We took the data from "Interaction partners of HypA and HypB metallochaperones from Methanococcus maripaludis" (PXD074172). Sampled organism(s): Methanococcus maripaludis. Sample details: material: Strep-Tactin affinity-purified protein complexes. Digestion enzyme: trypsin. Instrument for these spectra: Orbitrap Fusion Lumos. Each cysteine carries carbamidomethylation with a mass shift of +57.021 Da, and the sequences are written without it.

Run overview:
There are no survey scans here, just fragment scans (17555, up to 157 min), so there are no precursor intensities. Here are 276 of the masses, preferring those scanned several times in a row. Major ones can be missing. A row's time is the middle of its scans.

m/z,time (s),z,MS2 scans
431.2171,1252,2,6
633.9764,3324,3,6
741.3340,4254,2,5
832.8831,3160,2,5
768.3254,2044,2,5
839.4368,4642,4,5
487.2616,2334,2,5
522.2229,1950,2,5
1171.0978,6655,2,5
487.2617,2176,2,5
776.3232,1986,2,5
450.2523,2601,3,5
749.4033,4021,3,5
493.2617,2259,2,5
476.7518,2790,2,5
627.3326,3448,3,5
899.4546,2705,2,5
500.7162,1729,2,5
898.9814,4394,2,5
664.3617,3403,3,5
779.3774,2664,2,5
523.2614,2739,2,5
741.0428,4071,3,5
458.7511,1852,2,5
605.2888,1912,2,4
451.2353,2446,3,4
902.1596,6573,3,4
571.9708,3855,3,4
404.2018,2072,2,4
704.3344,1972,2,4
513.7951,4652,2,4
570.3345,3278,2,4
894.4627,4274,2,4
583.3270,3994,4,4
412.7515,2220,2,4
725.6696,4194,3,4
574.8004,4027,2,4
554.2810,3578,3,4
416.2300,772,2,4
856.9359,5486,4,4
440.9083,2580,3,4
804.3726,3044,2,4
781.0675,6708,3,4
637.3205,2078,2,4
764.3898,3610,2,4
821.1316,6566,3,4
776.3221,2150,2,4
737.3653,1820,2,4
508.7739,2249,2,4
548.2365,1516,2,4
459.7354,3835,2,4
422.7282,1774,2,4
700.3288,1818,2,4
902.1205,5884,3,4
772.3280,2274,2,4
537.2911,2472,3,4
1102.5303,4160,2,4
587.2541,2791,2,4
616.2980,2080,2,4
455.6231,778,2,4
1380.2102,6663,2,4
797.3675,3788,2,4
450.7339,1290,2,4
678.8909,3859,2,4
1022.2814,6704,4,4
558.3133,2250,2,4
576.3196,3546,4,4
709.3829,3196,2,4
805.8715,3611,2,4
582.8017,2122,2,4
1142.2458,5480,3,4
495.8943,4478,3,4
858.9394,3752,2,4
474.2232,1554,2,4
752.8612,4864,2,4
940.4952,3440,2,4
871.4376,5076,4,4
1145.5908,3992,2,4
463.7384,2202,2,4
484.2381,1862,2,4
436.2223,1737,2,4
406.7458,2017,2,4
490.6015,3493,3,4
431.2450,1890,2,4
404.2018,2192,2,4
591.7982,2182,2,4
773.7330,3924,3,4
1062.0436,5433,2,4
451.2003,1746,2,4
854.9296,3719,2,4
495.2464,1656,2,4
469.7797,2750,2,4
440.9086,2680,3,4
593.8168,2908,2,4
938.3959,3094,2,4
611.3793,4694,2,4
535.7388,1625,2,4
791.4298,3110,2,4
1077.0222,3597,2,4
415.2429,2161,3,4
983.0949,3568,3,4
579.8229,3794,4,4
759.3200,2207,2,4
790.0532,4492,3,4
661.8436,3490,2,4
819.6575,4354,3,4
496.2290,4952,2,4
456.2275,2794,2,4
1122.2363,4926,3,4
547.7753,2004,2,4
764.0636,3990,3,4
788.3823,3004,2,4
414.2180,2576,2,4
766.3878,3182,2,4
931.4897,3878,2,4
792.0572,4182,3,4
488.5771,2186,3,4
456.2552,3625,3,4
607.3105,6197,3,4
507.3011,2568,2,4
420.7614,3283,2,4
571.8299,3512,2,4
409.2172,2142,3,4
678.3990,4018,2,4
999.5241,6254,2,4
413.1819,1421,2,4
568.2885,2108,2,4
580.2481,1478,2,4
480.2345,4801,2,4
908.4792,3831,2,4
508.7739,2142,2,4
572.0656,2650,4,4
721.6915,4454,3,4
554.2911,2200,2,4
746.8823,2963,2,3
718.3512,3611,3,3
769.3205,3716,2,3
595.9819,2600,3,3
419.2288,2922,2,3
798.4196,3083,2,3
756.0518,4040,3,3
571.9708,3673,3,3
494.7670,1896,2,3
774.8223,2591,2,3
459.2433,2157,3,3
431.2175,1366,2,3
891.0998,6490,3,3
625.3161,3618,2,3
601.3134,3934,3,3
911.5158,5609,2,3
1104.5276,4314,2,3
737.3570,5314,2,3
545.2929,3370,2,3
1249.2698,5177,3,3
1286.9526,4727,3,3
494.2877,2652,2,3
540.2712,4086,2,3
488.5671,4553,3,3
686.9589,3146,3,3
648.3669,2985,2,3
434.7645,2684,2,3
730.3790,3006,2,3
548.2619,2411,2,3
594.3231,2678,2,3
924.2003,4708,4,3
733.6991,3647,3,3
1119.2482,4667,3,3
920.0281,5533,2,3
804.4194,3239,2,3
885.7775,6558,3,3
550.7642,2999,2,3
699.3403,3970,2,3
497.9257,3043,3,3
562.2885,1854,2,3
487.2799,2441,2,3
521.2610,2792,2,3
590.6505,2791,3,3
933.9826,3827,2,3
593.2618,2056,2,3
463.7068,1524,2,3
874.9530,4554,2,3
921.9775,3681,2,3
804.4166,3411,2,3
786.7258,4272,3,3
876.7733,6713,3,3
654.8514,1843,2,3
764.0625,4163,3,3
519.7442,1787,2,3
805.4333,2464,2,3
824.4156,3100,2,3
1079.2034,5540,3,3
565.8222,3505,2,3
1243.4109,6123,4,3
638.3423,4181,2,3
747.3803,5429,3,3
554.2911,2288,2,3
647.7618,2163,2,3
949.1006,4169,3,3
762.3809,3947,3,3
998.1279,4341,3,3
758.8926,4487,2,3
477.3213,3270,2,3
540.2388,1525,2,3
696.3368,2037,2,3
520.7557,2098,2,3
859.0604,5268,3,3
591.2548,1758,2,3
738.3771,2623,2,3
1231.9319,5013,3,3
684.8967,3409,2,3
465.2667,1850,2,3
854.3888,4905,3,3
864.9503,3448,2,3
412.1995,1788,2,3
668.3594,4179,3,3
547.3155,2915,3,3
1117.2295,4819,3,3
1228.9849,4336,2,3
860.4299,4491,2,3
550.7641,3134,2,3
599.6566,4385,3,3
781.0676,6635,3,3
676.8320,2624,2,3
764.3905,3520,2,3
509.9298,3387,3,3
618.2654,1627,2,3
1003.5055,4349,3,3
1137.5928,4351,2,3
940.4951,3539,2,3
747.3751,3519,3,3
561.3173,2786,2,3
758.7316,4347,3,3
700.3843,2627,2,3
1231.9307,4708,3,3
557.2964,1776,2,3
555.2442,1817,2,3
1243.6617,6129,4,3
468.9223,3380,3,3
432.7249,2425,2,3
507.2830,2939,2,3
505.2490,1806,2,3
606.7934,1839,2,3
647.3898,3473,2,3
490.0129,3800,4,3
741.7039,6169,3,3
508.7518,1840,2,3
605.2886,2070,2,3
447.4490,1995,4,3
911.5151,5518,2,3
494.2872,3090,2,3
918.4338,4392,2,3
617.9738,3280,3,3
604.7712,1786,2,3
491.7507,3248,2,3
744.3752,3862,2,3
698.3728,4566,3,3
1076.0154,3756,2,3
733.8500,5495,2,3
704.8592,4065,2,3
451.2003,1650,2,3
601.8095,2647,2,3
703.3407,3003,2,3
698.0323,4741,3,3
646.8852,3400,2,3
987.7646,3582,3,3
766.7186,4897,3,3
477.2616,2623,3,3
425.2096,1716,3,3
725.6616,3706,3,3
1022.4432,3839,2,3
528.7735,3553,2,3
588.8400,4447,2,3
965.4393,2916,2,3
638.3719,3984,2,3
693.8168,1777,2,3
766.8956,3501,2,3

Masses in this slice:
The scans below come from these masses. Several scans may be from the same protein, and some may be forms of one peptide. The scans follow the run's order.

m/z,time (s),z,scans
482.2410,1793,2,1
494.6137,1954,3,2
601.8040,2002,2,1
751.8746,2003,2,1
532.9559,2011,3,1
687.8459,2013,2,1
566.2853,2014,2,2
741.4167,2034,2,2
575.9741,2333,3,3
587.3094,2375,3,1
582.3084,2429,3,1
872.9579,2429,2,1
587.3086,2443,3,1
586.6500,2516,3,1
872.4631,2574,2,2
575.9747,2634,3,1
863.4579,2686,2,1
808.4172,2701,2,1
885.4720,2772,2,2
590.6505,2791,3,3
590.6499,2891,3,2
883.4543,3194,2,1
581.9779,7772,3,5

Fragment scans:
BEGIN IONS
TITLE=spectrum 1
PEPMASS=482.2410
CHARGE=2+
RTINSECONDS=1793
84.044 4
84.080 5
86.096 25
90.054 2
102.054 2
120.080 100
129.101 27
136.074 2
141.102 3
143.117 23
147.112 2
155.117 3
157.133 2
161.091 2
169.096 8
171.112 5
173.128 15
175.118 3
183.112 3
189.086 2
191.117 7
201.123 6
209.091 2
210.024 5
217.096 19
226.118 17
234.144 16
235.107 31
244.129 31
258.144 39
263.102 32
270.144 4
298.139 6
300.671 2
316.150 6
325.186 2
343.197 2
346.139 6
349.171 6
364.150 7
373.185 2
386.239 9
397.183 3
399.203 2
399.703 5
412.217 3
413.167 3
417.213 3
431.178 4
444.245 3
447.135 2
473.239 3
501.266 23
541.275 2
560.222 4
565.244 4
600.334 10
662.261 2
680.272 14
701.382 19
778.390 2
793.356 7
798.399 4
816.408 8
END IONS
Peaks accounted for:
y(1) 90.054
y(2) 161.091
y(3) 258.144
y(4) 386.239
y(5) 501.266
y(6) 600.334
y(6)++ 300.671
y(7) 701.382
y(8) 816.408
b(2) 263.102
b(3) 364.150
y(8)-H2O 798.399
y(8)-H2O++ 399.703
b(3)-H2O 346.139
a(2) 235.107
parent-H2O++ 473.239
internal PA-CO 141.102
internal PA 169.096
internal TV-CO 173.128
internal TV-H2O 183.112
internal TV 201.123
internal DK 244.129
internal DTV-H2O 298.139
internal DTV 316.150
internal VDK 343.197
internal DKPA 412.217
internal DTVD 431.178
internal TVDK 444.245
immonium K-NH3 84.080
immonium F 120.080
Candidates: {"FDTVDKPAA": "99%"}

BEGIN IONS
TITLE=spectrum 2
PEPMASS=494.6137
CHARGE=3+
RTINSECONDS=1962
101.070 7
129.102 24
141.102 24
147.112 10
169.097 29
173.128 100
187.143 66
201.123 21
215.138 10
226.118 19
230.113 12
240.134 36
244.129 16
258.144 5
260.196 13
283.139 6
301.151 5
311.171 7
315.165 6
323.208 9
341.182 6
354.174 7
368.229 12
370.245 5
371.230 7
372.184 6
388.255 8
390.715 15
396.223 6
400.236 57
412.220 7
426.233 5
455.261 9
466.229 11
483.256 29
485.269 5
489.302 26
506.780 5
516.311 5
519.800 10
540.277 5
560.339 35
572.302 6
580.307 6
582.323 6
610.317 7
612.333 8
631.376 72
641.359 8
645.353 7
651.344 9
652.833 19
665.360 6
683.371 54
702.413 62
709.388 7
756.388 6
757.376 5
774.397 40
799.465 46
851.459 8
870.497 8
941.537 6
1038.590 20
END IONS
Peaks accounted for:
y(1) 147.112
y(2) 260.196
y(3) 388.255
y(4) 489.302
y(5) 560.339
y(6) 631.376
y(7) 702.413
y(8) 799.465
y(8)++ 400.236
y(9) 870.497
y(10) 941.537
y(11) 1038.590
y(11)++ 519.800
y(13)++ 641.359
b(2) 201.123
b(6) 612.333
b(7) 683.371
b(8)++ 390.715
b(9) 851.459
b(9)++ 426.233
y(1)-H2O 129.102
y(3)-H2O 370.245
y(3)-NH3 371.230
b(7)-H2O 665.360
a(2) 173.128
internal PA-CO 141.102
internal PA 169.097
internal TQ 230.113
internal PAA 240.134
internal DK 244.129
internal ATQ-H2O 283.139
internal ATQ 301.151
internal AAPA 311.171
internal AAAT 315.165
internal DKP 341.182
internal KPAA 368.229
internal AATQ 372.184
internal DKPA 412.220
internal PAAATQ 540.277
immonium Q 101.070
Candidates: {"TVDKPAAPAAATQLK": "99%"}

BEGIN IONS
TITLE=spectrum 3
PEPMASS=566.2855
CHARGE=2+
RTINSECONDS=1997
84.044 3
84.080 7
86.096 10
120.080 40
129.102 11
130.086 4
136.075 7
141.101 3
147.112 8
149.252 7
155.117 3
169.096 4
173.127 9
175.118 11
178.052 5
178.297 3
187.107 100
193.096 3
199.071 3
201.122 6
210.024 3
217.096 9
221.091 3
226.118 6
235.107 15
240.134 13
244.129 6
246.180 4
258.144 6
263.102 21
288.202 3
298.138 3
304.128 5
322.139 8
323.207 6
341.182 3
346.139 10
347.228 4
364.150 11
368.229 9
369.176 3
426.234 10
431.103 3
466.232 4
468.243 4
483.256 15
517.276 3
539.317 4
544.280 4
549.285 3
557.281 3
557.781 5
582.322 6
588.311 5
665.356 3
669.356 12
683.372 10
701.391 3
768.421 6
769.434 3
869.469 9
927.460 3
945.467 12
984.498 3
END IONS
Compared with scan 1, this peptide measures about 168.09 Da heavier. Shared peaks include scan 1's b(2) and b(3). Moved by the same mass: scan 1's y(1) to 258.144 (y(3) here), y(3) to 426.234 (y(5) here), y(5) to 669.356 (y(7) here), y(6) to 768.421 (y(8) here), y(7) to 869.469 (y(9) here).
Peaks accounted for:
y(2) 187.107
y(3) 258.144
y(5) 426.234
y(7) 669.356
y(8) 768.421
y(9) 869.469
y(10) 984.498
b(2) 263.102
b(3) 364.150
b(9) 945.467
y(2)-H2O 169.096
y(3)-H2O 240.134
b(3)-H2O 346.139
b(9)-H2O 927.460
a(2) 235.107
parent-H2O++ 557.281
internal TV-CO 173.127
internal TV 201.122
internal DK 244.129
internal DKP 341.182
internal KPAA 368.229
immonium K-NH3 84.080
immonium F 120.080
Candidates: {"FDTVDKPAAPA": "99%"}

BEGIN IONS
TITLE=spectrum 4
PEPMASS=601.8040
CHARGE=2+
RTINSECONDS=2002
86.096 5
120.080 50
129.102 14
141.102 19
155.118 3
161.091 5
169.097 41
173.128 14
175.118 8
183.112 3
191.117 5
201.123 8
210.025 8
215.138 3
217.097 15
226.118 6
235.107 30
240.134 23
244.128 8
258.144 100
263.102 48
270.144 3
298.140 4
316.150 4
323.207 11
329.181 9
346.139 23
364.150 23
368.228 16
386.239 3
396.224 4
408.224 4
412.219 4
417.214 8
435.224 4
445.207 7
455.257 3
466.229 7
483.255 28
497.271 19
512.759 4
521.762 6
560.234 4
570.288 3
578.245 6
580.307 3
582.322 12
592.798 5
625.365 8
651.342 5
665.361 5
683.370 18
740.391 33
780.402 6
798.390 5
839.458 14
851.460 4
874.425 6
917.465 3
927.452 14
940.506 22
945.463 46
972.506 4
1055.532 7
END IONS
Against scan 3, this peptide measures about 71.04 Da heavier. Recurring here: scan 3's b(2), b(3) and b(9). Shifted by that mass: that scan's y(2) to 258.144 (y(3) here), y(3) to 329.181 (y(4) here), y(5) to 497.271 (y(6) here), y(7) to 740.391 (y(8) here), y(8) to 839.458 (y(9) here).
Peaks accounted for:
y(2) 161.091
y(3) 258.144
y(4) 329.181
y(6) 497.271
y(7) 625.365
y(8) 740.391
y(9) 839.458
y(10) 940.506
y(11) 1055.532
b(2) 263.102
b(3) 364.150
b(5) 578.245
b(8) 874.425
b(9) 945.463
b(10)++ 521.762
y(3)-H2O 240.134
b(3)-H2O 346.139
b(4)-H2O 445.207
b(5)-H2O 560.234
b(9)-H2O 927.452
b(10)-H2O++ 512.759
a(2) 235.107
a(9) 917.465
parent-H2O++ 592.798
internal PA-CO 141.102
internal PA 169.097
internal TV-CO 173.128
internal TV-H2O 183.112
internal TV 201.123
internal DK 244.128
internal DTV-H2O 298.140
internal DTV 316.150
internal KPAA 368.228
internal PAAPA 408.224
internal DKPA 412.219
immonium F 120.080
Candidates: {"FDTVDKPAAPAA": "99%"}

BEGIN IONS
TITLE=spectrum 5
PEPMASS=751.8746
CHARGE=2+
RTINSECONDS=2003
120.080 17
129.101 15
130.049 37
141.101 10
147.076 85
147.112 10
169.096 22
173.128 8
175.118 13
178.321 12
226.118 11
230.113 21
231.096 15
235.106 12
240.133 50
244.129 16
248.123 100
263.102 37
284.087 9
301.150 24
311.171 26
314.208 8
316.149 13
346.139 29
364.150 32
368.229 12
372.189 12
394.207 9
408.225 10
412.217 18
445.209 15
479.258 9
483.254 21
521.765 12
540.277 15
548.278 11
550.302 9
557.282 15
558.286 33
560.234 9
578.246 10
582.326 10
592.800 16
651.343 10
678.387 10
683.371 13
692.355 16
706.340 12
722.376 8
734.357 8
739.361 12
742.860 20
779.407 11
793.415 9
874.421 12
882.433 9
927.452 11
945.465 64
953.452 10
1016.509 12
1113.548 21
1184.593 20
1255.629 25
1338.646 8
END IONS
Relative to scan 4, the neutral mass is about 300.14 Da heavier. The peaks in common include that scan's b(2), b(3), b(5), b(8), b(9) and b(10)++. Moved by the same mass: that scan's y(3) to 558.286 (y(6) here).
Peaks accounted for:
y(1) 147.076
y(2) 248.123
y(6) 558.286
b(2) 263.102
b(3) 364.150
b(5) 578.246
b(6) 706.340
b(8) 874.421
b(9) 945.465
b(10)++ 521.765
b(11) 1113.548
b(11)++ 557.282
b(12) 1184.593
b(12)++ 592.800
b(13) 1255.629
y(1)-NH3 130.049
y(2)-H2O 230.113
y(2)-NH3 231.096
y(3)-H2O 301.150
y(4)-H2O 372.189
y(6)-H2O 540.277
y(9)-H2O 779.407
b(3)-H2O 346.139
b(4)-H2O 445.209
b(5)-H2O 560.234
b(9)-H2O 927.452
b(11)-H2O++ 548.278
a(2) 235.106
internal PA-CO 141.101
internal PA 169.096
internal PAA 240.133
internal DK 244.129
internal AAPA 311.171
internal DTV 316.149
internal KPAA 368.229
internal PAAPA 408.225
internal DKPA 412.217
internal PAAPAA 479.258
immonium F 120.080
Candidates: {"FDTVDKPAAPAAATQ": "99%"}

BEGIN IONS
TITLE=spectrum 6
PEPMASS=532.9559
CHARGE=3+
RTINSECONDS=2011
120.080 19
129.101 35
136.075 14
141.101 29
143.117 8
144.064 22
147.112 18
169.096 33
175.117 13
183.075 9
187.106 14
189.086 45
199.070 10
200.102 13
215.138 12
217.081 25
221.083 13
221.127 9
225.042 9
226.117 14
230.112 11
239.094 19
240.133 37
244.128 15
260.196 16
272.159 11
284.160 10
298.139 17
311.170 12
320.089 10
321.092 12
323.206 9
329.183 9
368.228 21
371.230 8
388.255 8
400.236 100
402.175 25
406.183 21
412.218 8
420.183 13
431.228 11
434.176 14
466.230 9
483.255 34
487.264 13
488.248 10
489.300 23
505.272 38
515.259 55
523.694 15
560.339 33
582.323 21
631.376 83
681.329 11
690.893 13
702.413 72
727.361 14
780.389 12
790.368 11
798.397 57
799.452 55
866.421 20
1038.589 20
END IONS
Compared with scan 2, the neutral mass is about 115.03 Da heavier. Shared peaks include that scan's y(2), y(3), y(4), y(5), y(6), y(7), y(8)++ and y(11). Shifted by that mass: that scan's b(6) to 727.361 (b(7) here), b(7) to 798.397 (b(8) here).
Peaks accounted for:
y(1) 147.112
y(2) 260.196
y(3) 388.255
y(4) 489.300
y(5) 560.339
y(6) 631.376
y(7) 702.413
y(8)++ 400.236
y(11) 1038.589
y(14)++ 690.893
b(2) 217.081
b(7) 727.361
b(8) 798.397
y(1)-H2O 129.101
y(3)-NH3 371.230
y(5)-NH3++ 272.159
b(2)-H2O 199.070
b(3)-H2O 298.139
b(8)-H2O 780.389
a(2) 189.086
internal PA-CO 141.101
internal PA 169.096
internal TQ 230.112
internal PAA 240.133
internal DK 244.128
internal AAPA 311.170
internal KPAA 368.228
internal DKPA 412.218
Candidates: {"DTVDKPAAPAAATQLK": "99%"}

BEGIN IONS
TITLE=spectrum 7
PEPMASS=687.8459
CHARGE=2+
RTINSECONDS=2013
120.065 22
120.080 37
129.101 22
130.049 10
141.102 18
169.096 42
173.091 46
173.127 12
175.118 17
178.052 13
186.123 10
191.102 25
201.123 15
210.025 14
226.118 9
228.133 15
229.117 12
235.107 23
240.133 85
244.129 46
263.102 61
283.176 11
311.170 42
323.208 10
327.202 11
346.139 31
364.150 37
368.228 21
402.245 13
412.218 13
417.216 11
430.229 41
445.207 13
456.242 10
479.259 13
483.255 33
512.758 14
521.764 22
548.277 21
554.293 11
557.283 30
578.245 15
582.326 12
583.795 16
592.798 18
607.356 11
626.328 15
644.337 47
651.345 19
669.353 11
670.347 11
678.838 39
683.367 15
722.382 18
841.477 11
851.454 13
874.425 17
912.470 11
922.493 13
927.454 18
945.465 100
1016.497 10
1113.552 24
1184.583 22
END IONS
Compared with scan 5, the neutral mass is about 128.06 Da lighter. The peaks in common include scan 5's b(5), b(8), b(9), b(10)++, b(11), b(11)++, b(12) and b(12)++. Moved by the same mass: scan 5's y(2) to 120.065 (y(1) here), y(6) to 430.229 (y(5) here).
Peaks accounted for:
y(1) 120.065
y(2) 191.102
y(5) 430.229
y(8) 669.353
y(10) 912.470
b(2) 263.102
b(3) 364.150
b(5) 578.245
b(8) 874.425
b(9) 945.465
b(10)++ 521.764
b(11) 1113.552
b(11)++ 557.283
b(12) 1184.583
b(12)++ 592.798
y(2)-H2O 173.091
y(3)-H2O 244.129
y(5)-H2O 412.218
y(6)-H2O 483.255
y(7)-H2O 554.293
y(8)-H2O 651.345
b(3)-H2O 346.139
b(4)-H2O 445.207
b(9)-H2O 927.454
b(10)-H2O++ 512.758
b(11)-H2O++ 548.277
b(12)-H2O++ 583.795
a(2) 235.107
parent-H2O++ 678.838
internal PA-CO 141.102
internal PA 169.096
internal TV-CO 173.127
internal TV 201.123
internal PAA 240.133
internal AAPA 311.170
internal KPAA 368.228
internal PAAPAA 479.259
immonium F 120.080
Candidates: {"FDTVDKPAAPAAAT": "99%"}

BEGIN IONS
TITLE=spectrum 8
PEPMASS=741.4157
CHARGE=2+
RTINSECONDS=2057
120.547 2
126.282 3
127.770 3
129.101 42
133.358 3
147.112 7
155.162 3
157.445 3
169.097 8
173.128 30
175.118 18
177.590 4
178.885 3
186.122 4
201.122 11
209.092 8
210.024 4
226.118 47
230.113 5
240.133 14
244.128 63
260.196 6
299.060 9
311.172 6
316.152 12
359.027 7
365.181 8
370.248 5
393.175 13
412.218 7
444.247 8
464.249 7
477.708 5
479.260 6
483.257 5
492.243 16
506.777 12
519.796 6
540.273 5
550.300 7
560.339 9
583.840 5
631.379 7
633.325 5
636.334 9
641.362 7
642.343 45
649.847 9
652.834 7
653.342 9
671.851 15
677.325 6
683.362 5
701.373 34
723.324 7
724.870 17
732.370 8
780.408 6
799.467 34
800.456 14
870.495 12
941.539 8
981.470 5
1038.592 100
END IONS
Same neutral mass as scan 2, in a different charge state, but 2 min later. Shared peaks include scan 2's y(5), y(6), y(8), y(9), y(10), y(11), y(11)++ and y(13)++.
Peaks accounted for:
y(1) 147.112
y(2) 260.196
y(5) 560.339
y(6) 631.379
y(8) 799.467
y(9) 870.495
y(10) 941.539
y(11) 1038.592
y(11)++ 519.796
y(12)++ 583.840
y(13)++ 641.362
b(2) 201.122
b(3) 316.152
b(4) 444.247
b(7) 683.362
y(1)-H2O 129.101
a(2) 173.128
internal AAT-H2O 226.118
internal PAA 240.133
internal AAT 244.128
internal AAPA 311.172
internal DKPA 412.218
internal PAAPAA 479.260
internal PAAATQ 540.273
Candidates: {"TVDKPAAPAAATQLK": "99%"}

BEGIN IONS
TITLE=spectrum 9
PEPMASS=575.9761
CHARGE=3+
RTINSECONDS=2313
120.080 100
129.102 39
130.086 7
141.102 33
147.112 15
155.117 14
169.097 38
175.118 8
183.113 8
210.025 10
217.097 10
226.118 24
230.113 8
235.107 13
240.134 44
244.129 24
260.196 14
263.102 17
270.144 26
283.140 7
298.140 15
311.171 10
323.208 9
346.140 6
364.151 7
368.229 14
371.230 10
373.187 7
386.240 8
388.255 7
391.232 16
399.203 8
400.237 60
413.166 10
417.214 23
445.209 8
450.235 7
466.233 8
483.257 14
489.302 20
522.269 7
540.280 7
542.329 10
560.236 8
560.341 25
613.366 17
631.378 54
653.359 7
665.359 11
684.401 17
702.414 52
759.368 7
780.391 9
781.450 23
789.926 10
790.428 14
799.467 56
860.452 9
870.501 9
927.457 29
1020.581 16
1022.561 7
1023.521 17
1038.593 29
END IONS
Relative to scan 6, the neutral mass is about 129.06 Da heavier. Shared peaks include scan 6's y(2), y(3), y(4), y(5), y(6), y(7), y(8)++ and y(11). Shifted by that mass: scan 6's b(8) to 927.457 (b(9) here).
Peaks accounted for:
y(1) 147.112
y(2) 260.196
y(3) 388.255
y(4) 489.302
y(5) 560.341
y(6) 631.378
y(7) 702.414
y(8) 799.467
y(8)++ 400.237
y(9) 870.501
y(11) 1038.593
y(16)++ 789.926
b(2) 263.102
b(3) 364.151
b(5) 560.236
b(9) 927.457
y(1)-H2O 129.102
y(1)-NH3 130.086
y(3)-NH3 371.230
y(5)-H2O 542.329
y(6)-H2O 613.366
y(7)-H2O 684.401
y(8)-H2O 781.450
y(8)-H2O++ 391.232
y(11)-H2O 1020.581
b(3)-H2O 346.140
b(4)-H2O 445.209
a(2) 235.107
internal PA-CO 141.102
internal PA 169.097
internal D[Dehydrated]K 226.118
internal TQ 230.113
internal PAA 240.134
internal AAT 244.129
internal TVD[Dehydrated] 298.140
internal AAPA 311.171
internal KPAA 368.229
internal DTVD[Dehydrated] 413.166
internal PAAATQ 540.280
immonium F 120.080
y(16)++ iso1 790.428
Candidates: {"FDTVD[Dehydrated]KPAAPAAATQLK": "80%", "FDT[Dehydrated]VDKPAAPAAATQLK": "5%", "something else": "15%"}

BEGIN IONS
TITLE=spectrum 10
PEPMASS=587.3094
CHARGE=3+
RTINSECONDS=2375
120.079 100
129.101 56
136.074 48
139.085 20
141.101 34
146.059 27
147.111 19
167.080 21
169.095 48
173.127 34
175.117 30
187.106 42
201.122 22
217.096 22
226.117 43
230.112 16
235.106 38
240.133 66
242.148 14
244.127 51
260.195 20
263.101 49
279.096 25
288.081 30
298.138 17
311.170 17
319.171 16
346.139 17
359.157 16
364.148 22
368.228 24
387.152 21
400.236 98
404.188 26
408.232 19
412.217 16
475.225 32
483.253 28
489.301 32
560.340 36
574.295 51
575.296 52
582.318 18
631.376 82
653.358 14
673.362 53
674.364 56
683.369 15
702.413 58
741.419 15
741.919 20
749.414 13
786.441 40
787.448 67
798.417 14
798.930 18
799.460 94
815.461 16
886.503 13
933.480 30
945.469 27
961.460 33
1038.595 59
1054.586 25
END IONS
Peaks accounted for:
y(1) 147.111
y(2) 260.195
y(4) 489.301
y(5) 560.340
y(6) 631.376
y(7) 702.413
y(8) 815.461
y(8)++ 408.232
y(9) 886.503
y(11) 1054.586
y(15)++ 749.414
b(2) 263.101
b(3) 364.148
b(9) 945.469
y(1)-H2O 129.101
b(3)-H2O 346.139
a(2) 235.106
internal AAT-H2O 226.117
internal PAA 240.133
internal AAT 244.127
internal KPAA 368.228
internal DKPA 412.217
immonium F 120.079
Candidates: {"FDTVDKPAAP[Oxidation]AAATQLK": "35%", "FDTVDKP[Oxidation]AAPAAATQLK": "35%", "something else": "30%"}

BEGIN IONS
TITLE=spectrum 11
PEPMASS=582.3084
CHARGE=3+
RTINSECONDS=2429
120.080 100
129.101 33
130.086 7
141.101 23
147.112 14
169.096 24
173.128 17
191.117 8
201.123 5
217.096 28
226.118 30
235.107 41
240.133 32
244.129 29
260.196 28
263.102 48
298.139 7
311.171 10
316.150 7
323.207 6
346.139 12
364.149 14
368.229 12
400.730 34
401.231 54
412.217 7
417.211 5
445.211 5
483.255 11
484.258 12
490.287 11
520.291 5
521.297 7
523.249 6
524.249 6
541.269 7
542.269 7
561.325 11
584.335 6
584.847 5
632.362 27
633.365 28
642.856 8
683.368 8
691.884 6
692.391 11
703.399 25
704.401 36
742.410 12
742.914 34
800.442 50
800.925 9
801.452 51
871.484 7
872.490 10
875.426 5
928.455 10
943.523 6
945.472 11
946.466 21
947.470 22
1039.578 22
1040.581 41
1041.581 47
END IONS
Against scan 5, the neutral mass is about 242.17 Da heavier. Recurring here: scan 5's b(2), b(3) and b(9). Moved by the same mass: scan 5's y(2) to 490.287 (y(4) here), y(6) to 800.442 (y(8) here).
Peaks accounted for:
y(1) 147.112
y(2) 260.196
y(4) 490.287
y(5) 561.325
y(6) 632.362
y(7) 703.399
y(8) 800.442
y(8)++ 400.730
y(9) 871.484
y(11) 1039.578
y(11)++ 520.291
y(12)++ 584.335
b(2) 263.102
b(3) 364.149
b(9) 945.472
y(1)-H2O 129.101
y(1)-NH3 130.086
b(3)-H2O 346.139
b(4)-H2O 445.211
b(9)-NH3 928.455
a(2) 235.107
internal AAT-H2O 226.118
internal PAA 240.133
internal AAT 244.129
internal DTV-H2O 298.139
internal AAPA 311.171
internal DTV 316.150
internal KPAA 368.229
internal DKPA 412.217
immonium F 120.080
y(8) iso1 801.452
Candidates: {"FDTVDKPAAPAAATQ[Deamidated]LK": "98%"}

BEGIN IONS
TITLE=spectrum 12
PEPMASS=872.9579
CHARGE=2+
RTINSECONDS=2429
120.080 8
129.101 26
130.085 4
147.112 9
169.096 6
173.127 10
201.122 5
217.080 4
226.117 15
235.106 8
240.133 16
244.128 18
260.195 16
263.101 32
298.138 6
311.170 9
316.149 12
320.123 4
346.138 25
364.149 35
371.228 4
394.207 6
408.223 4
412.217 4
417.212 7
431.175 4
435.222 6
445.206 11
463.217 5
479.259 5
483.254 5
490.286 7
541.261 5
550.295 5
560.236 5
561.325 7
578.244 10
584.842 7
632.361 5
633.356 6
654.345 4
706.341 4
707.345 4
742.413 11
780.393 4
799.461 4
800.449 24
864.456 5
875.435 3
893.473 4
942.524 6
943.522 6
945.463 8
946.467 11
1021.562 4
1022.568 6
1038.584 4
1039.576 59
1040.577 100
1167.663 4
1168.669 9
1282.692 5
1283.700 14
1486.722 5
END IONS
Same neutral mass as scan 11, in a different charge state and at about the same time. Recurring here: that scan's b(9), y(1), y(2), y(4), y(5), y(6), y(8) and y(11).
Peaks accounted for:
y(1) 147.112
y(2) 260.195
y(4) 490.286
y(5) 561.325
y(6) 632.361
y(8) 800.449
y(10) 942.524
y(11) 1039.576
y(12) 1167.663
y(13) 1282.692
b(2) 263.101
b(3) 364.149
b(4) 463.217
b(5) 578.244
b(6) 706.341
b(9) 945.463
y(1)-H2O 129.101
y(1)-NH3 130.085
y(3)-H2O 371.228
y(11)-H2O 1021.562
b(3)-H2O 346.138
b(4)-H2O 445.206
b(5)-H2O 560.236
a(2) 235.106
a(4) 435.222
internal PA 169.096
internal TV-CO 173.127
internal TV 201.122
internal DT 217.080
internal PAA 240.133
internal DK 244.128
internal DTV-H2O 298.138
internal AAPA 311.170
internal DTV 316.149
internal PAAPA 408.223
internal DKPA 412.217
internal DTVD 431.175
internal PAAPAA 479.259
internal PAAATQ[Deamidated] 541.261
immonium F 120.080
y(10) iso1 943.522
Candidates: {"FDTVDKPAAPAAATQ[Deamidated]LK": "98%"}

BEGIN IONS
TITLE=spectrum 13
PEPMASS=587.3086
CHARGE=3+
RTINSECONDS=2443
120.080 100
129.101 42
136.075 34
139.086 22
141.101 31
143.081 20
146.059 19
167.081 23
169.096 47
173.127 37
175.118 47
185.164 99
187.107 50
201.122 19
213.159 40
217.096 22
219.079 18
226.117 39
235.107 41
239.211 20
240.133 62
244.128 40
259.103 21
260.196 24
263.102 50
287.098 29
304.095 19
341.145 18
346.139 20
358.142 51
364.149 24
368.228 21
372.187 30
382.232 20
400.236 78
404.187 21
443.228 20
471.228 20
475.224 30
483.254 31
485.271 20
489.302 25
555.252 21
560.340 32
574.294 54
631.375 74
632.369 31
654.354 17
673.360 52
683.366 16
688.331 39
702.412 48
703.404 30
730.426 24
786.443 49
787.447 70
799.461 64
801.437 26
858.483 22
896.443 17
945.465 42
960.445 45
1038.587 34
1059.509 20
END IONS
Peaks accounted for: none made
Candidates: no peptide assigned

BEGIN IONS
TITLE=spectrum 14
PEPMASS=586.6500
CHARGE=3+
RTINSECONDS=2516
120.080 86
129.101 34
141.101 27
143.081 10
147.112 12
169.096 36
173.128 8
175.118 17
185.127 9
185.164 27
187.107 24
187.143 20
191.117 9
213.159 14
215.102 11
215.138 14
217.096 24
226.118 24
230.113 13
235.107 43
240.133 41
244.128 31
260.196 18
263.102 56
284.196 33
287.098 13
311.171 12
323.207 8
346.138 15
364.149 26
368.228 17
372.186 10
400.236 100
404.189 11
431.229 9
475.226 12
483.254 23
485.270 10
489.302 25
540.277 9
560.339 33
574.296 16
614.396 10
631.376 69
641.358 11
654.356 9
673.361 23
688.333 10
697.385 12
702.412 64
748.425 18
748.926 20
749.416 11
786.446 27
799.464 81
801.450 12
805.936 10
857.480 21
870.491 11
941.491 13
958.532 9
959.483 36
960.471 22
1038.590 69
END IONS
Peaks accounted for: none made
Candidates: no confident match

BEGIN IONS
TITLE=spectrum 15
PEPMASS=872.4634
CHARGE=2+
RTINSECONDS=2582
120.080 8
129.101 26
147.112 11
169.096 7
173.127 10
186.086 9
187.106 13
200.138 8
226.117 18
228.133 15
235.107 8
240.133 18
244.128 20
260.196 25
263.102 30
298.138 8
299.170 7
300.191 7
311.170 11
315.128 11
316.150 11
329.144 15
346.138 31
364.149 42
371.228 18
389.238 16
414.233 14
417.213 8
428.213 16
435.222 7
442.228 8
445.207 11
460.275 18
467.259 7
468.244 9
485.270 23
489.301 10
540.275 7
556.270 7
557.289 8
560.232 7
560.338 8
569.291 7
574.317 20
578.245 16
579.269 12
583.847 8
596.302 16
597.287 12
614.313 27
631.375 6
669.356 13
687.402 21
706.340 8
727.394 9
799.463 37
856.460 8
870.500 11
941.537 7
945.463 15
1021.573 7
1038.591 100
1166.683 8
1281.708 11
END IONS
Against scan 12, this peptide measures about 0.99 Da lighter. Recurring here: scan 12's b(2), b(3), b(5), b(6), b(9), y(1) and y(2). Moved by the same mass: scan 12's y(4) to 489.301, y(5) to 560.338, y(6) to 631.375, y(8) to 799.463, y(10) to 941.537.
Peaks accounted for:
y(1) 147.112
y(2) 260.196
y(4) 489.301
y(5) 560.338
y(6) 631.375
y(8) 799.463
y(9) 870.500
y(10) 941.537
y(11) 1038.591
y(12) 1166.683
y(12)++ 583.847
y(13) 1281.708
b(2) 263.102
b(3) 364.149
b(5) 578.245
b(6) 706.340
b(9) 945.463
y(1)-H2O 129.101
y(3)-NH3 371.228
y(11)-NH3 1021.573
b(3)-H2O 346.138
b(4)-H2O 445.207
b(5)-H2O 560.232
a(2) 235.107
internal PA 169.096
internal PAA 240.133
internal DK 244.128
internal DTV-H2O 298.138
internal AAPA 311.170
internal DTV 316.150
internal ATQL 414.233
internal PAAATQ 540.275
immonium F 120.080
Candidates: {"FDTVDKPAAPAAATQLK": "99%"}

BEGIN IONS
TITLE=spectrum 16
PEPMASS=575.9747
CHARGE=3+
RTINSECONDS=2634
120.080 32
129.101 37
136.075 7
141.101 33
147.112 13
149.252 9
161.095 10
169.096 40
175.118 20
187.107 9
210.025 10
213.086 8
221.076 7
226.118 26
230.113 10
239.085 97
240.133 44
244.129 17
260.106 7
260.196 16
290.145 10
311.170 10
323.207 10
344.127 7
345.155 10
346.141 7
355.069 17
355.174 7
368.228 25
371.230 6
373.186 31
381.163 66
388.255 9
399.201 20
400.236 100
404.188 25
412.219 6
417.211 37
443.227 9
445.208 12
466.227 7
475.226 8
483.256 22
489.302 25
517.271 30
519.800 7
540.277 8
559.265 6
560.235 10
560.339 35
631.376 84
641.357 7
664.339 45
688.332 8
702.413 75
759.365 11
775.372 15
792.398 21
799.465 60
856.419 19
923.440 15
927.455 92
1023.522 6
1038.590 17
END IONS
Peaks accounted for:
y(1) 147.112
y(2) 260.196
y(3) 388.255
y(4) 489.302
y(5) 560.339
y(6) 631.376
y(7) 702.413
y(8) 799.465
y(8)++ 400.236
y(11) 1038.590
y(11)++ 519.800
y(13)++ 641.357
b(3) 346.141
b(4) 445.208
b(5) 560.235
b(6) 688.332
b(8) 856.419
b(9) 927.455
y(1)-H2O 129.101
y(3)-NH3 371.230
a(4) 417.211
internal PA-CO 141.101
internal PA 169.096
internal TQ 230.113
internal PAA 240.133
internal DK 244.129
internal AAPA 311.170
internal KPAA 368.228
internal DKPA 412.219
internal PAAATQ 540.277
immonium F 120.080
Candidates: {"FDT[Dehydrated]VDKPAAPAAATQLK": "40%", "FD[Dehydrated]TVDKPAAPAAATQLK": "35%", "FDTVD[Dehydrated]KPAAPAAATQLK": "10%"}

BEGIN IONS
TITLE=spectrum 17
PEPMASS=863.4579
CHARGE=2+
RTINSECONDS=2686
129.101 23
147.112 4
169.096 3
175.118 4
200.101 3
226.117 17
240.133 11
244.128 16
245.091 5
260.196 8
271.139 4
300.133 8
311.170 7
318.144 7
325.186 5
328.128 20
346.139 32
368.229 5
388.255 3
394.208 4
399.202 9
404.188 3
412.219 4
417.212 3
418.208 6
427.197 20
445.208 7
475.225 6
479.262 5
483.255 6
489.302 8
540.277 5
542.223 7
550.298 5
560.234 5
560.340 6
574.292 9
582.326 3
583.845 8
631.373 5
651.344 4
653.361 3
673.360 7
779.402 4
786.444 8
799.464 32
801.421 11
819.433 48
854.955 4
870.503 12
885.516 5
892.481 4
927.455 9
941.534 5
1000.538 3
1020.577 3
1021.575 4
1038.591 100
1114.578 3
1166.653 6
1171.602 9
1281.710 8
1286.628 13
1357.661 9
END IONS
Compared with scan 15, the neutral mass is about 18.01 Da lighter. The peaks in common include that scan's y(5), y(6), y(8), y(9), y(10), y(11), y(12)++ and y(13). Moved by the same mass: that scan's b(2) to 245.091, b(3) to 346.139, b(5) to 560.234, b(9) to 927.455.
Peaks accounted for:
y(1) 147.112
y(2) 260.196
y(3) 388.255
y(4) 489.302
y(5) 560.340
y(6) 631.373
y(8) 799.464
y(9) 870.503
y(10) 941.534
y(11) 1038.591
y(12)++ 583.845
y(13) 1281.710
b(2) 245.091
b(3) 346.139
b(4) 445.208
b(5) 560.234
b(9) 927.455
y(1)-H2O 129.101
y(11)-H2O 1020.577
y(11)-NH3 1021.575
b(3)-H2O 328.128
b(4)-H2O 427.197
b(5)-H2O 542.223
a(3) 318.144
a(4) 417.212
parent-NH3++ 854.955
internal PA 169.096
internal PAA 240.133
internal DK 244.128
internal AAPA 311.170
internal KPAA 368.229
internal DKPA 412.219
internal PAAPAA 479.262
internal PAAATQ 540.277
Candidates: {"FD[Dehydrated]TVDKPAAPAAATQLK": "85%", "FDT[Dehydrated]VDKPAAPAAATQLK": "5%"}

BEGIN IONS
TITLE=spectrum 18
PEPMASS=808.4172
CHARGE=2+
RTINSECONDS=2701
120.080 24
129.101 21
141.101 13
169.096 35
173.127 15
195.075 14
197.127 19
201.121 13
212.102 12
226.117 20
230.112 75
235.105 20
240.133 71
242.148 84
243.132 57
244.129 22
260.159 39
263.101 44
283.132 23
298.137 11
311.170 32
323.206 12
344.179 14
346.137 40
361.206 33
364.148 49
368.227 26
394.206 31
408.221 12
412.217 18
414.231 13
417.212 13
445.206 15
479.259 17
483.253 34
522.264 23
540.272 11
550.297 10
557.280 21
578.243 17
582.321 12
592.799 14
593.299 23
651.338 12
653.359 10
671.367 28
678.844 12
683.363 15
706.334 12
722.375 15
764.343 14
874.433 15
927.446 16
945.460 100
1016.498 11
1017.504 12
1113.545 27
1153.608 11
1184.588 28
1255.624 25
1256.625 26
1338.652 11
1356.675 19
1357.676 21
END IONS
Against scan 5, the neutral mass is about 113.09 Da heavier. Recurring here: scan 5's b(6), b(8), b(9), b(11), b(11)++, b(12), b(12)++ and b(13). Moved by the same mass: scan 5's y(1) to 260.159 (y(2) here), y(2) to 361.206 (y(3) here), y(6) to 671.367 (y(7) here).
Peaks accounted for:
y(2) 260.159
y(3) 361.206
y(7) 671.367
y(12) 1153.608
b(2) 263.101
b(3) 364.148
b(5) 578.243
b(6) 706.334
b(8) 874.433
b(9) 945.460
b(11) 1113.545
b(11)++ 557.280
b(12) 1184.588
b(12)++ 592.799
b(13) 1255.624
b(14) 1356.675
b(14)++ 678.844
y(2)-H2O 242.148
y(2)-NH3 243.132
y(3)-NH3 344.179
y(4)-H2O 414.231
y(7)-H2O 653.359
b(3)-H2O 346.137
b(4)-H2O 445.206
b(9)-H2O 927.446
b(14)-H2O 1338.652
a(2) 235.105
internal PA-CO 141.101
internal PA 169.096
internal TV-CO 173.127
internal TV 201.121
internal TQ-H2O 212.102
internal TQ 230.112
internal PAA 240.133
internal DK 244.129
internal AAPA 311.170
internal KPAA 368.227
internal PAAPA 408.221
internal DKPA 412.217
internal PAAPAA 479.259
internal PAAATQ 540.272
immonium F 120.080
b(13) iso1 1256.625
b(14) iso1 1357.676
Candidates: {"FDTVDKPAAPAAATQL": "99%"}

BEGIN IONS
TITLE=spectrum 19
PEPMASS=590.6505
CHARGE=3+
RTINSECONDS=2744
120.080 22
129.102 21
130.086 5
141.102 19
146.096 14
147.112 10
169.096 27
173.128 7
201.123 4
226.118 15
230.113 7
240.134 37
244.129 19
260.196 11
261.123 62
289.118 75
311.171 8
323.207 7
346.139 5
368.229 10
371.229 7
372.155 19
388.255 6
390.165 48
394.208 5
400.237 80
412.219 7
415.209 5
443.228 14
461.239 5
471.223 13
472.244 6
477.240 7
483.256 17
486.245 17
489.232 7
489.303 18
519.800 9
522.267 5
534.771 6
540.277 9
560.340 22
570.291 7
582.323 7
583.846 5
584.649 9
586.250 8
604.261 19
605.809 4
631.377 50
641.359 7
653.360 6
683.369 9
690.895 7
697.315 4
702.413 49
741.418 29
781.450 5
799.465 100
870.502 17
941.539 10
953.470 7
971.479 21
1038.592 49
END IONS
Relative to scan 15, this peptide measures about 26.02 Da heavier. The peaks in common include scan 15's y(4), y(5), y(6), y(8), y(9), y(10), y(11) and y(12)++. Moved by the same mass: that scan's b(2) to 289.118, b(3) to 390.165, b(5) to 604.261, b(9) to 971.479.
Peaks accounted for:
y(1) 147.112
y(2) 260.196
y(3) 388.255
y(4) 489.303
y(5) 560.340
y(6) 631.377
y(7) 702.413
y(8) 799.465
y(8)++ 400.237
y(9) 870.502
y(10) 941.539
y(11) 1038.592
y(11)++ 519.800
y(12)++ 583.846
y(13)++ 641.359
y(14)++ 690.895
y(15)++ 741.418
b(2) 289.118
b(3) 390.165
b(4) 489.232
b(5) 604.261
b(7)++ 415.209
b(9) 971.479
b(9)++ 486.245
b(10)++ 534.771
b(11)++ 570.291
b(12)++ 605.809
y(1)-H2O 129.102
y(1)-NH3 130.086
y(3)-NH3 371.229
y(8)-H2O 781.450
b(3)-H2O 372.155
b(4)-H2O 471.223
b(5)-H2O 586.250
b(9)-H2O 953.470
b(9)-H2O++ 477.240
a(1) 146.096
a(2) 261.123
a(4) 461.239
parent-H2O+++ 584.649
internal PA-CO 141.102
internal PA 169.096
internal TV-CO 173.128
internal TV 201.123
internal TQ 230.113
internal PAA 240.134
internal DK 244.129
internal AAPA 311.171
internal KPAA 368.229
internal DKPA 412.219
internal PAAATQ 540.277
immonium F 120.080
Candidates: {"[Delta:H(2)C(2)]-FDTVDKPAAPAAATQLK": "85%", "something else": "15%"}

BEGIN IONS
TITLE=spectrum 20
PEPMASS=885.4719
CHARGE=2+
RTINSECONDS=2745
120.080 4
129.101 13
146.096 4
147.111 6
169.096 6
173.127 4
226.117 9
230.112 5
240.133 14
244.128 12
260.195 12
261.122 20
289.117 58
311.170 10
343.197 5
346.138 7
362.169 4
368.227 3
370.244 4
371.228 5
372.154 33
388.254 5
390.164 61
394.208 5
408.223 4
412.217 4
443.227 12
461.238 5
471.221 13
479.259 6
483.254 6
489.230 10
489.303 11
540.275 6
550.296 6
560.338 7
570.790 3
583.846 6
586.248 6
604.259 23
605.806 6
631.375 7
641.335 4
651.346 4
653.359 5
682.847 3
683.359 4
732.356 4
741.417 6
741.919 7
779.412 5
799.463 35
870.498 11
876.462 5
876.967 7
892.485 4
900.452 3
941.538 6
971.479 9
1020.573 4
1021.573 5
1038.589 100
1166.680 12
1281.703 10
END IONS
The same neutral mass as scan 19, at another charge and at about the same time. Shared peaks include that scan's y(5), y(6), y(8), y(9), y(10), y(11), y(12)++ and y(15)++.
Peaks accounted for:
y(1) 147.111
y(2) 260.195
y(3) 388.254
y(4) 489.303
y(5) 560.338
y(6) 631.375
y(8) 799.463
y(9) 870.498
y(10) 941.538
y(11) 1038.589
y(12) 1166.680
y(12)++ 583.846
y(13) 1281.703
y(15)++ 741.417
b(2) 289.117
b(3) 390.164
b(4) 489.230
b(5) 604.259
b(6) 732.356
b(9) 971.479
b(12)++ 605.806
y(1)-H2O 129.101
y(3)-H2O 370.244
y(3)-NH3 371.228
y(11)-H2O 1020.573
y(11)-NH3 1021.573
b(3)-H2O 372.154
b(4)-H2O 471.221
b(5)-H2O 586.248
b(14)-H2O++ 682.847
a(1) 146.096
a(2) 261.122
a(3) 362.169
a(4) 461.238
parent-H2O++ 876.462
parent-NH3++ 876.967
internal PA 169.096
internal TQ 230.112
internal PAA 240.133
internal DK 244.128
internal AAPA 311.170
internal VDK 343.197
internal KPAA 368.227
internal PAAPA 408.223
internal DKPA 412.217
internal PAAPAA 479.259
internal PAAATQ 540.275
immonium F 120.080
y(15)++ iso1 741.919
Candidates: {"[Delta:H(2)C(2)]-FDTVDKPAAPAAATQLK": "85%", "something else": "15%"}

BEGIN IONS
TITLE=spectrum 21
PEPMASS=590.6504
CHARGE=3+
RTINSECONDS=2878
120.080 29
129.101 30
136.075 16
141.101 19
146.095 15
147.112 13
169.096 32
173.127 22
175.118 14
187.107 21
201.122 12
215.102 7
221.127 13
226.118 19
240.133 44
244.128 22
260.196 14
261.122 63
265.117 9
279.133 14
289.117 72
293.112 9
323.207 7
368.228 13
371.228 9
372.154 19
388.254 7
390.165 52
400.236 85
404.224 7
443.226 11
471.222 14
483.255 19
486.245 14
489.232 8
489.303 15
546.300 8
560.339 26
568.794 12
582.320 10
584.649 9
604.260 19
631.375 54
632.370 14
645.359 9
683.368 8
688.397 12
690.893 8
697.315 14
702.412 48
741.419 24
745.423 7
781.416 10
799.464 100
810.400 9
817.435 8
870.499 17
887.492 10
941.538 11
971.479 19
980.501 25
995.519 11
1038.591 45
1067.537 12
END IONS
The same neutral mass as scan 20, at another charge, but 2 min later. Shared peaks include that scan's y(4), y(5), y(6), y(8), y(9), y(10), y(11) and y(15)++.
Peaks accounted for:
y(1) 147.112
y(2) 260.196
y(3) 388.254
y(4) 489.303
y(5) 560.339
y(6) 631.375
y(7) 702.412
y(8) 799.464
y(8)++ 400.236
y(9) 870.499
y(10) 941.538
y(11) 1038.591
y(14)++ 690.893
y(15)++ 741.419
b(2) 289.117
b(3) 390.165
b(4) 489.232
b(5) 604.260
b(9) 971.479
b(9)++ 486.245
y(1)-H2O 129.101
y(3)-NH3 371.228
b(3)-H2O 372.154
b(4)-H2O 471.222
a(1) 146.095
a(2) 261.122
parent-H2O+++ 584.649
internal PA-CO 141.101
internal PA 169.096
internal TV-CO 173.127
internal VD-CO 187.107
internal TV 201.122
internal VD 215.102
internal PAA 240.133
internal DK 244.128
internal KPAA 368.228
immonium F 120.080
Candidates: {"[Delta:H(2)C(2)]-FDTVDKPAAPAAATQLK": "90%"}

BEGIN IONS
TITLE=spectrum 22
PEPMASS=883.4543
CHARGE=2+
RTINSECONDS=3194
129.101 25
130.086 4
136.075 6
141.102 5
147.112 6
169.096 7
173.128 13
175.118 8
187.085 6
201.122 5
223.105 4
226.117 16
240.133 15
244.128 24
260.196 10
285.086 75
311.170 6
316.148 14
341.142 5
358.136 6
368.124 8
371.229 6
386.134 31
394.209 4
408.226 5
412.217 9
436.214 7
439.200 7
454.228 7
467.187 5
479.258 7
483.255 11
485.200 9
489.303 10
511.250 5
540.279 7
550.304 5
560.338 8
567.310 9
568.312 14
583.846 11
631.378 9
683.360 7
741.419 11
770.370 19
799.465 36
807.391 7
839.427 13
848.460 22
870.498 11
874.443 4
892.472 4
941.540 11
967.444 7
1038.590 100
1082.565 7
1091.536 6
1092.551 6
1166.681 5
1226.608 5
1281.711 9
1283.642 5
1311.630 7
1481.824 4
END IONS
Against scan 15, this peptide measures about 21.98 Da heavier. The peaks in common include scan 15's y(6), y(8), y(9), y(10), y(11), y(12), y(12)++ and y(13). Moved by the same mass: scan 15's b(2) to 285.086, b(3) to 386.134, b(9) to 967.444.
Peaks accounted for:
y(1) 147.112
y(2) 260.196
y(4) 489.303
y(5) 560.338
y(6) 631.378
y(8) 799.465
y(9) 870.498
y(10) 941.540
y(11) 1038.590
y(12) 1166.681
y(12)++ 583.846
y(13) 1281.711
y(15) 1481.824
y(15)++ 741.419
b(2) 285.086
b(3) 386.134
b(4) 485.200
b(9) 967.444
y(1)-H2O 129.101
y(1)-NH3 130.086
y(3)-NH3 371.229
b(3)-H2O 368.124
b(4)-H2O 467.187
a(3) 358.136
parent-H2O++ 874.443
internal PA-CO 141.102
internal PA 169.096
internal TV-CO 173.128
internal TV 201.122
internal PAA 240.133
internal DK 244.128
internal AAPA 311.170
internal TVD 316.148
internal PAAPA 408.226
internal DKPA 412.217
internal PAAPAA 479.258
internal PAAATQ 540.279
Candidates: {"FDTVDKPAAPAAATQLK plus a sodium ion in place of a proton (+21.982 Da), site not determined": "90%"}

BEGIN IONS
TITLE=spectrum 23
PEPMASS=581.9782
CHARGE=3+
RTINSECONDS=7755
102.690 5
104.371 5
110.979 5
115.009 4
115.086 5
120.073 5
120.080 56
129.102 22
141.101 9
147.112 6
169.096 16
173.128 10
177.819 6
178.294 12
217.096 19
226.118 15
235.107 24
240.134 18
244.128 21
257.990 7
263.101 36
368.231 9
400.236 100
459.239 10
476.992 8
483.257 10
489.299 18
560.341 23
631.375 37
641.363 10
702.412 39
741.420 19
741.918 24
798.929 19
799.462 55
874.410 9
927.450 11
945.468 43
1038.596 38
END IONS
The same neutral mass as scan 15, at another charge, but 86 min later. The peaks in common include that scan's b(2), b(9), y(1), y(4), y(5), y(6), y(8) and y(11).
Peaks accounted for:
y(1) 147.112
y(4) 489.299
y(5) 560.341
y(6) 631.375
y(7) 702.412
y(8) 799.462
y(8)++ 400.236
y(11) 1038.596
y(13)++ 641.363
y(15)++ 741.420
y(16)++ 798.929
b(2) 263.101
b(9) 945.468
y(1)-H2O 129.102
b(9)-H2O 927.450
a(2) 235.107
internal PA-CO 141.101
internal PA 169.096
internal PAA 240.134
internal DK 244.128
internal KPAA 368.231
immonium F 120.080
y(15)++ iso1 741.918
Candidates: {"FDTVDKPAAPAAATQLK": "99%"}

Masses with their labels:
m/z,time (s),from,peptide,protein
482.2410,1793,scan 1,FDTVDKPAA,slp
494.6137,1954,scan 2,TVDKPAAPAAATQLK,slp
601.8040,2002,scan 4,FDTVDKPAAPAA,slp
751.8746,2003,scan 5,FDTVDKPAAPAAATQ,slp
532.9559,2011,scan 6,DTVDKPAAPAAATQLK,slp
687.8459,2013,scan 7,FDTVDKPAAPAAAT,slp
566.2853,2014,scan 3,FDTVDKPAAPA,slp
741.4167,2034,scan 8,TVDKPAAPAAATQLK,slp
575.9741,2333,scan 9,FDTVD[Dehydrated]KPAAPAAATQLK (site uncertain),slp
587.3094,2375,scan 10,FDTVDKPAAP[Oxidation]AAATQLK (only a guess),"slp, if the peptide is right"
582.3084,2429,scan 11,FDTVDKPAAPAAATQ[Deamidated]LK,slp
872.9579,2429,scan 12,FDTVDKPAAPAAATQ[Deamidated]LK,slp
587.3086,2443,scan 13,unlabelled,-
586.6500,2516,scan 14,unlabelled,-
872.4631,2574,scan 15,FDTVDKPAAPAAATQLK,slp
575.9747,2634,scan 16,FDT[Dehydrated]VDKPAAPAAATQLK (site uncertain),slp
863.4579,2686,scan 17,FD[Dehydrated]TVDKPAAPAAATQLK (site uncertain),slp
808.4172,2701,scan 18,FDTVDKPAAPAAATQL,slp
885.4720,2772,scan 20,[Delta:H(2)C(2)]-FDTVDKPAAPAAATQLK,slp
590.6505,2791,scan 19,[Delta:H(2)C(2)]-FDTVDKPAAPAAATQLK,slp
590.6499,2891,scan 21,[Delta:H(2)C(2)]-FDTVDKPAAPAAATQLK,slp
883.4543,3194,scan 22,"FDTVDKPAAPAAATQLK plus a sodium ion in place of a proton (+21.982 Da), site not determined",slp
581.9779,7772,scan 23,FDTVDKPAAPAAATQLK,slp

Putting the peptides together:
- Scans 1, 2, 3, 4, 5, 6, 7, 8, 9, 11, 12, 15, 16, 17, 18, 19, 20, 21, 22 and 23: 9 peptides of S-layer protein (slp, Q6M088). These scans cover residues 325-341 of its 575 residues. Scan 10 may belong here too.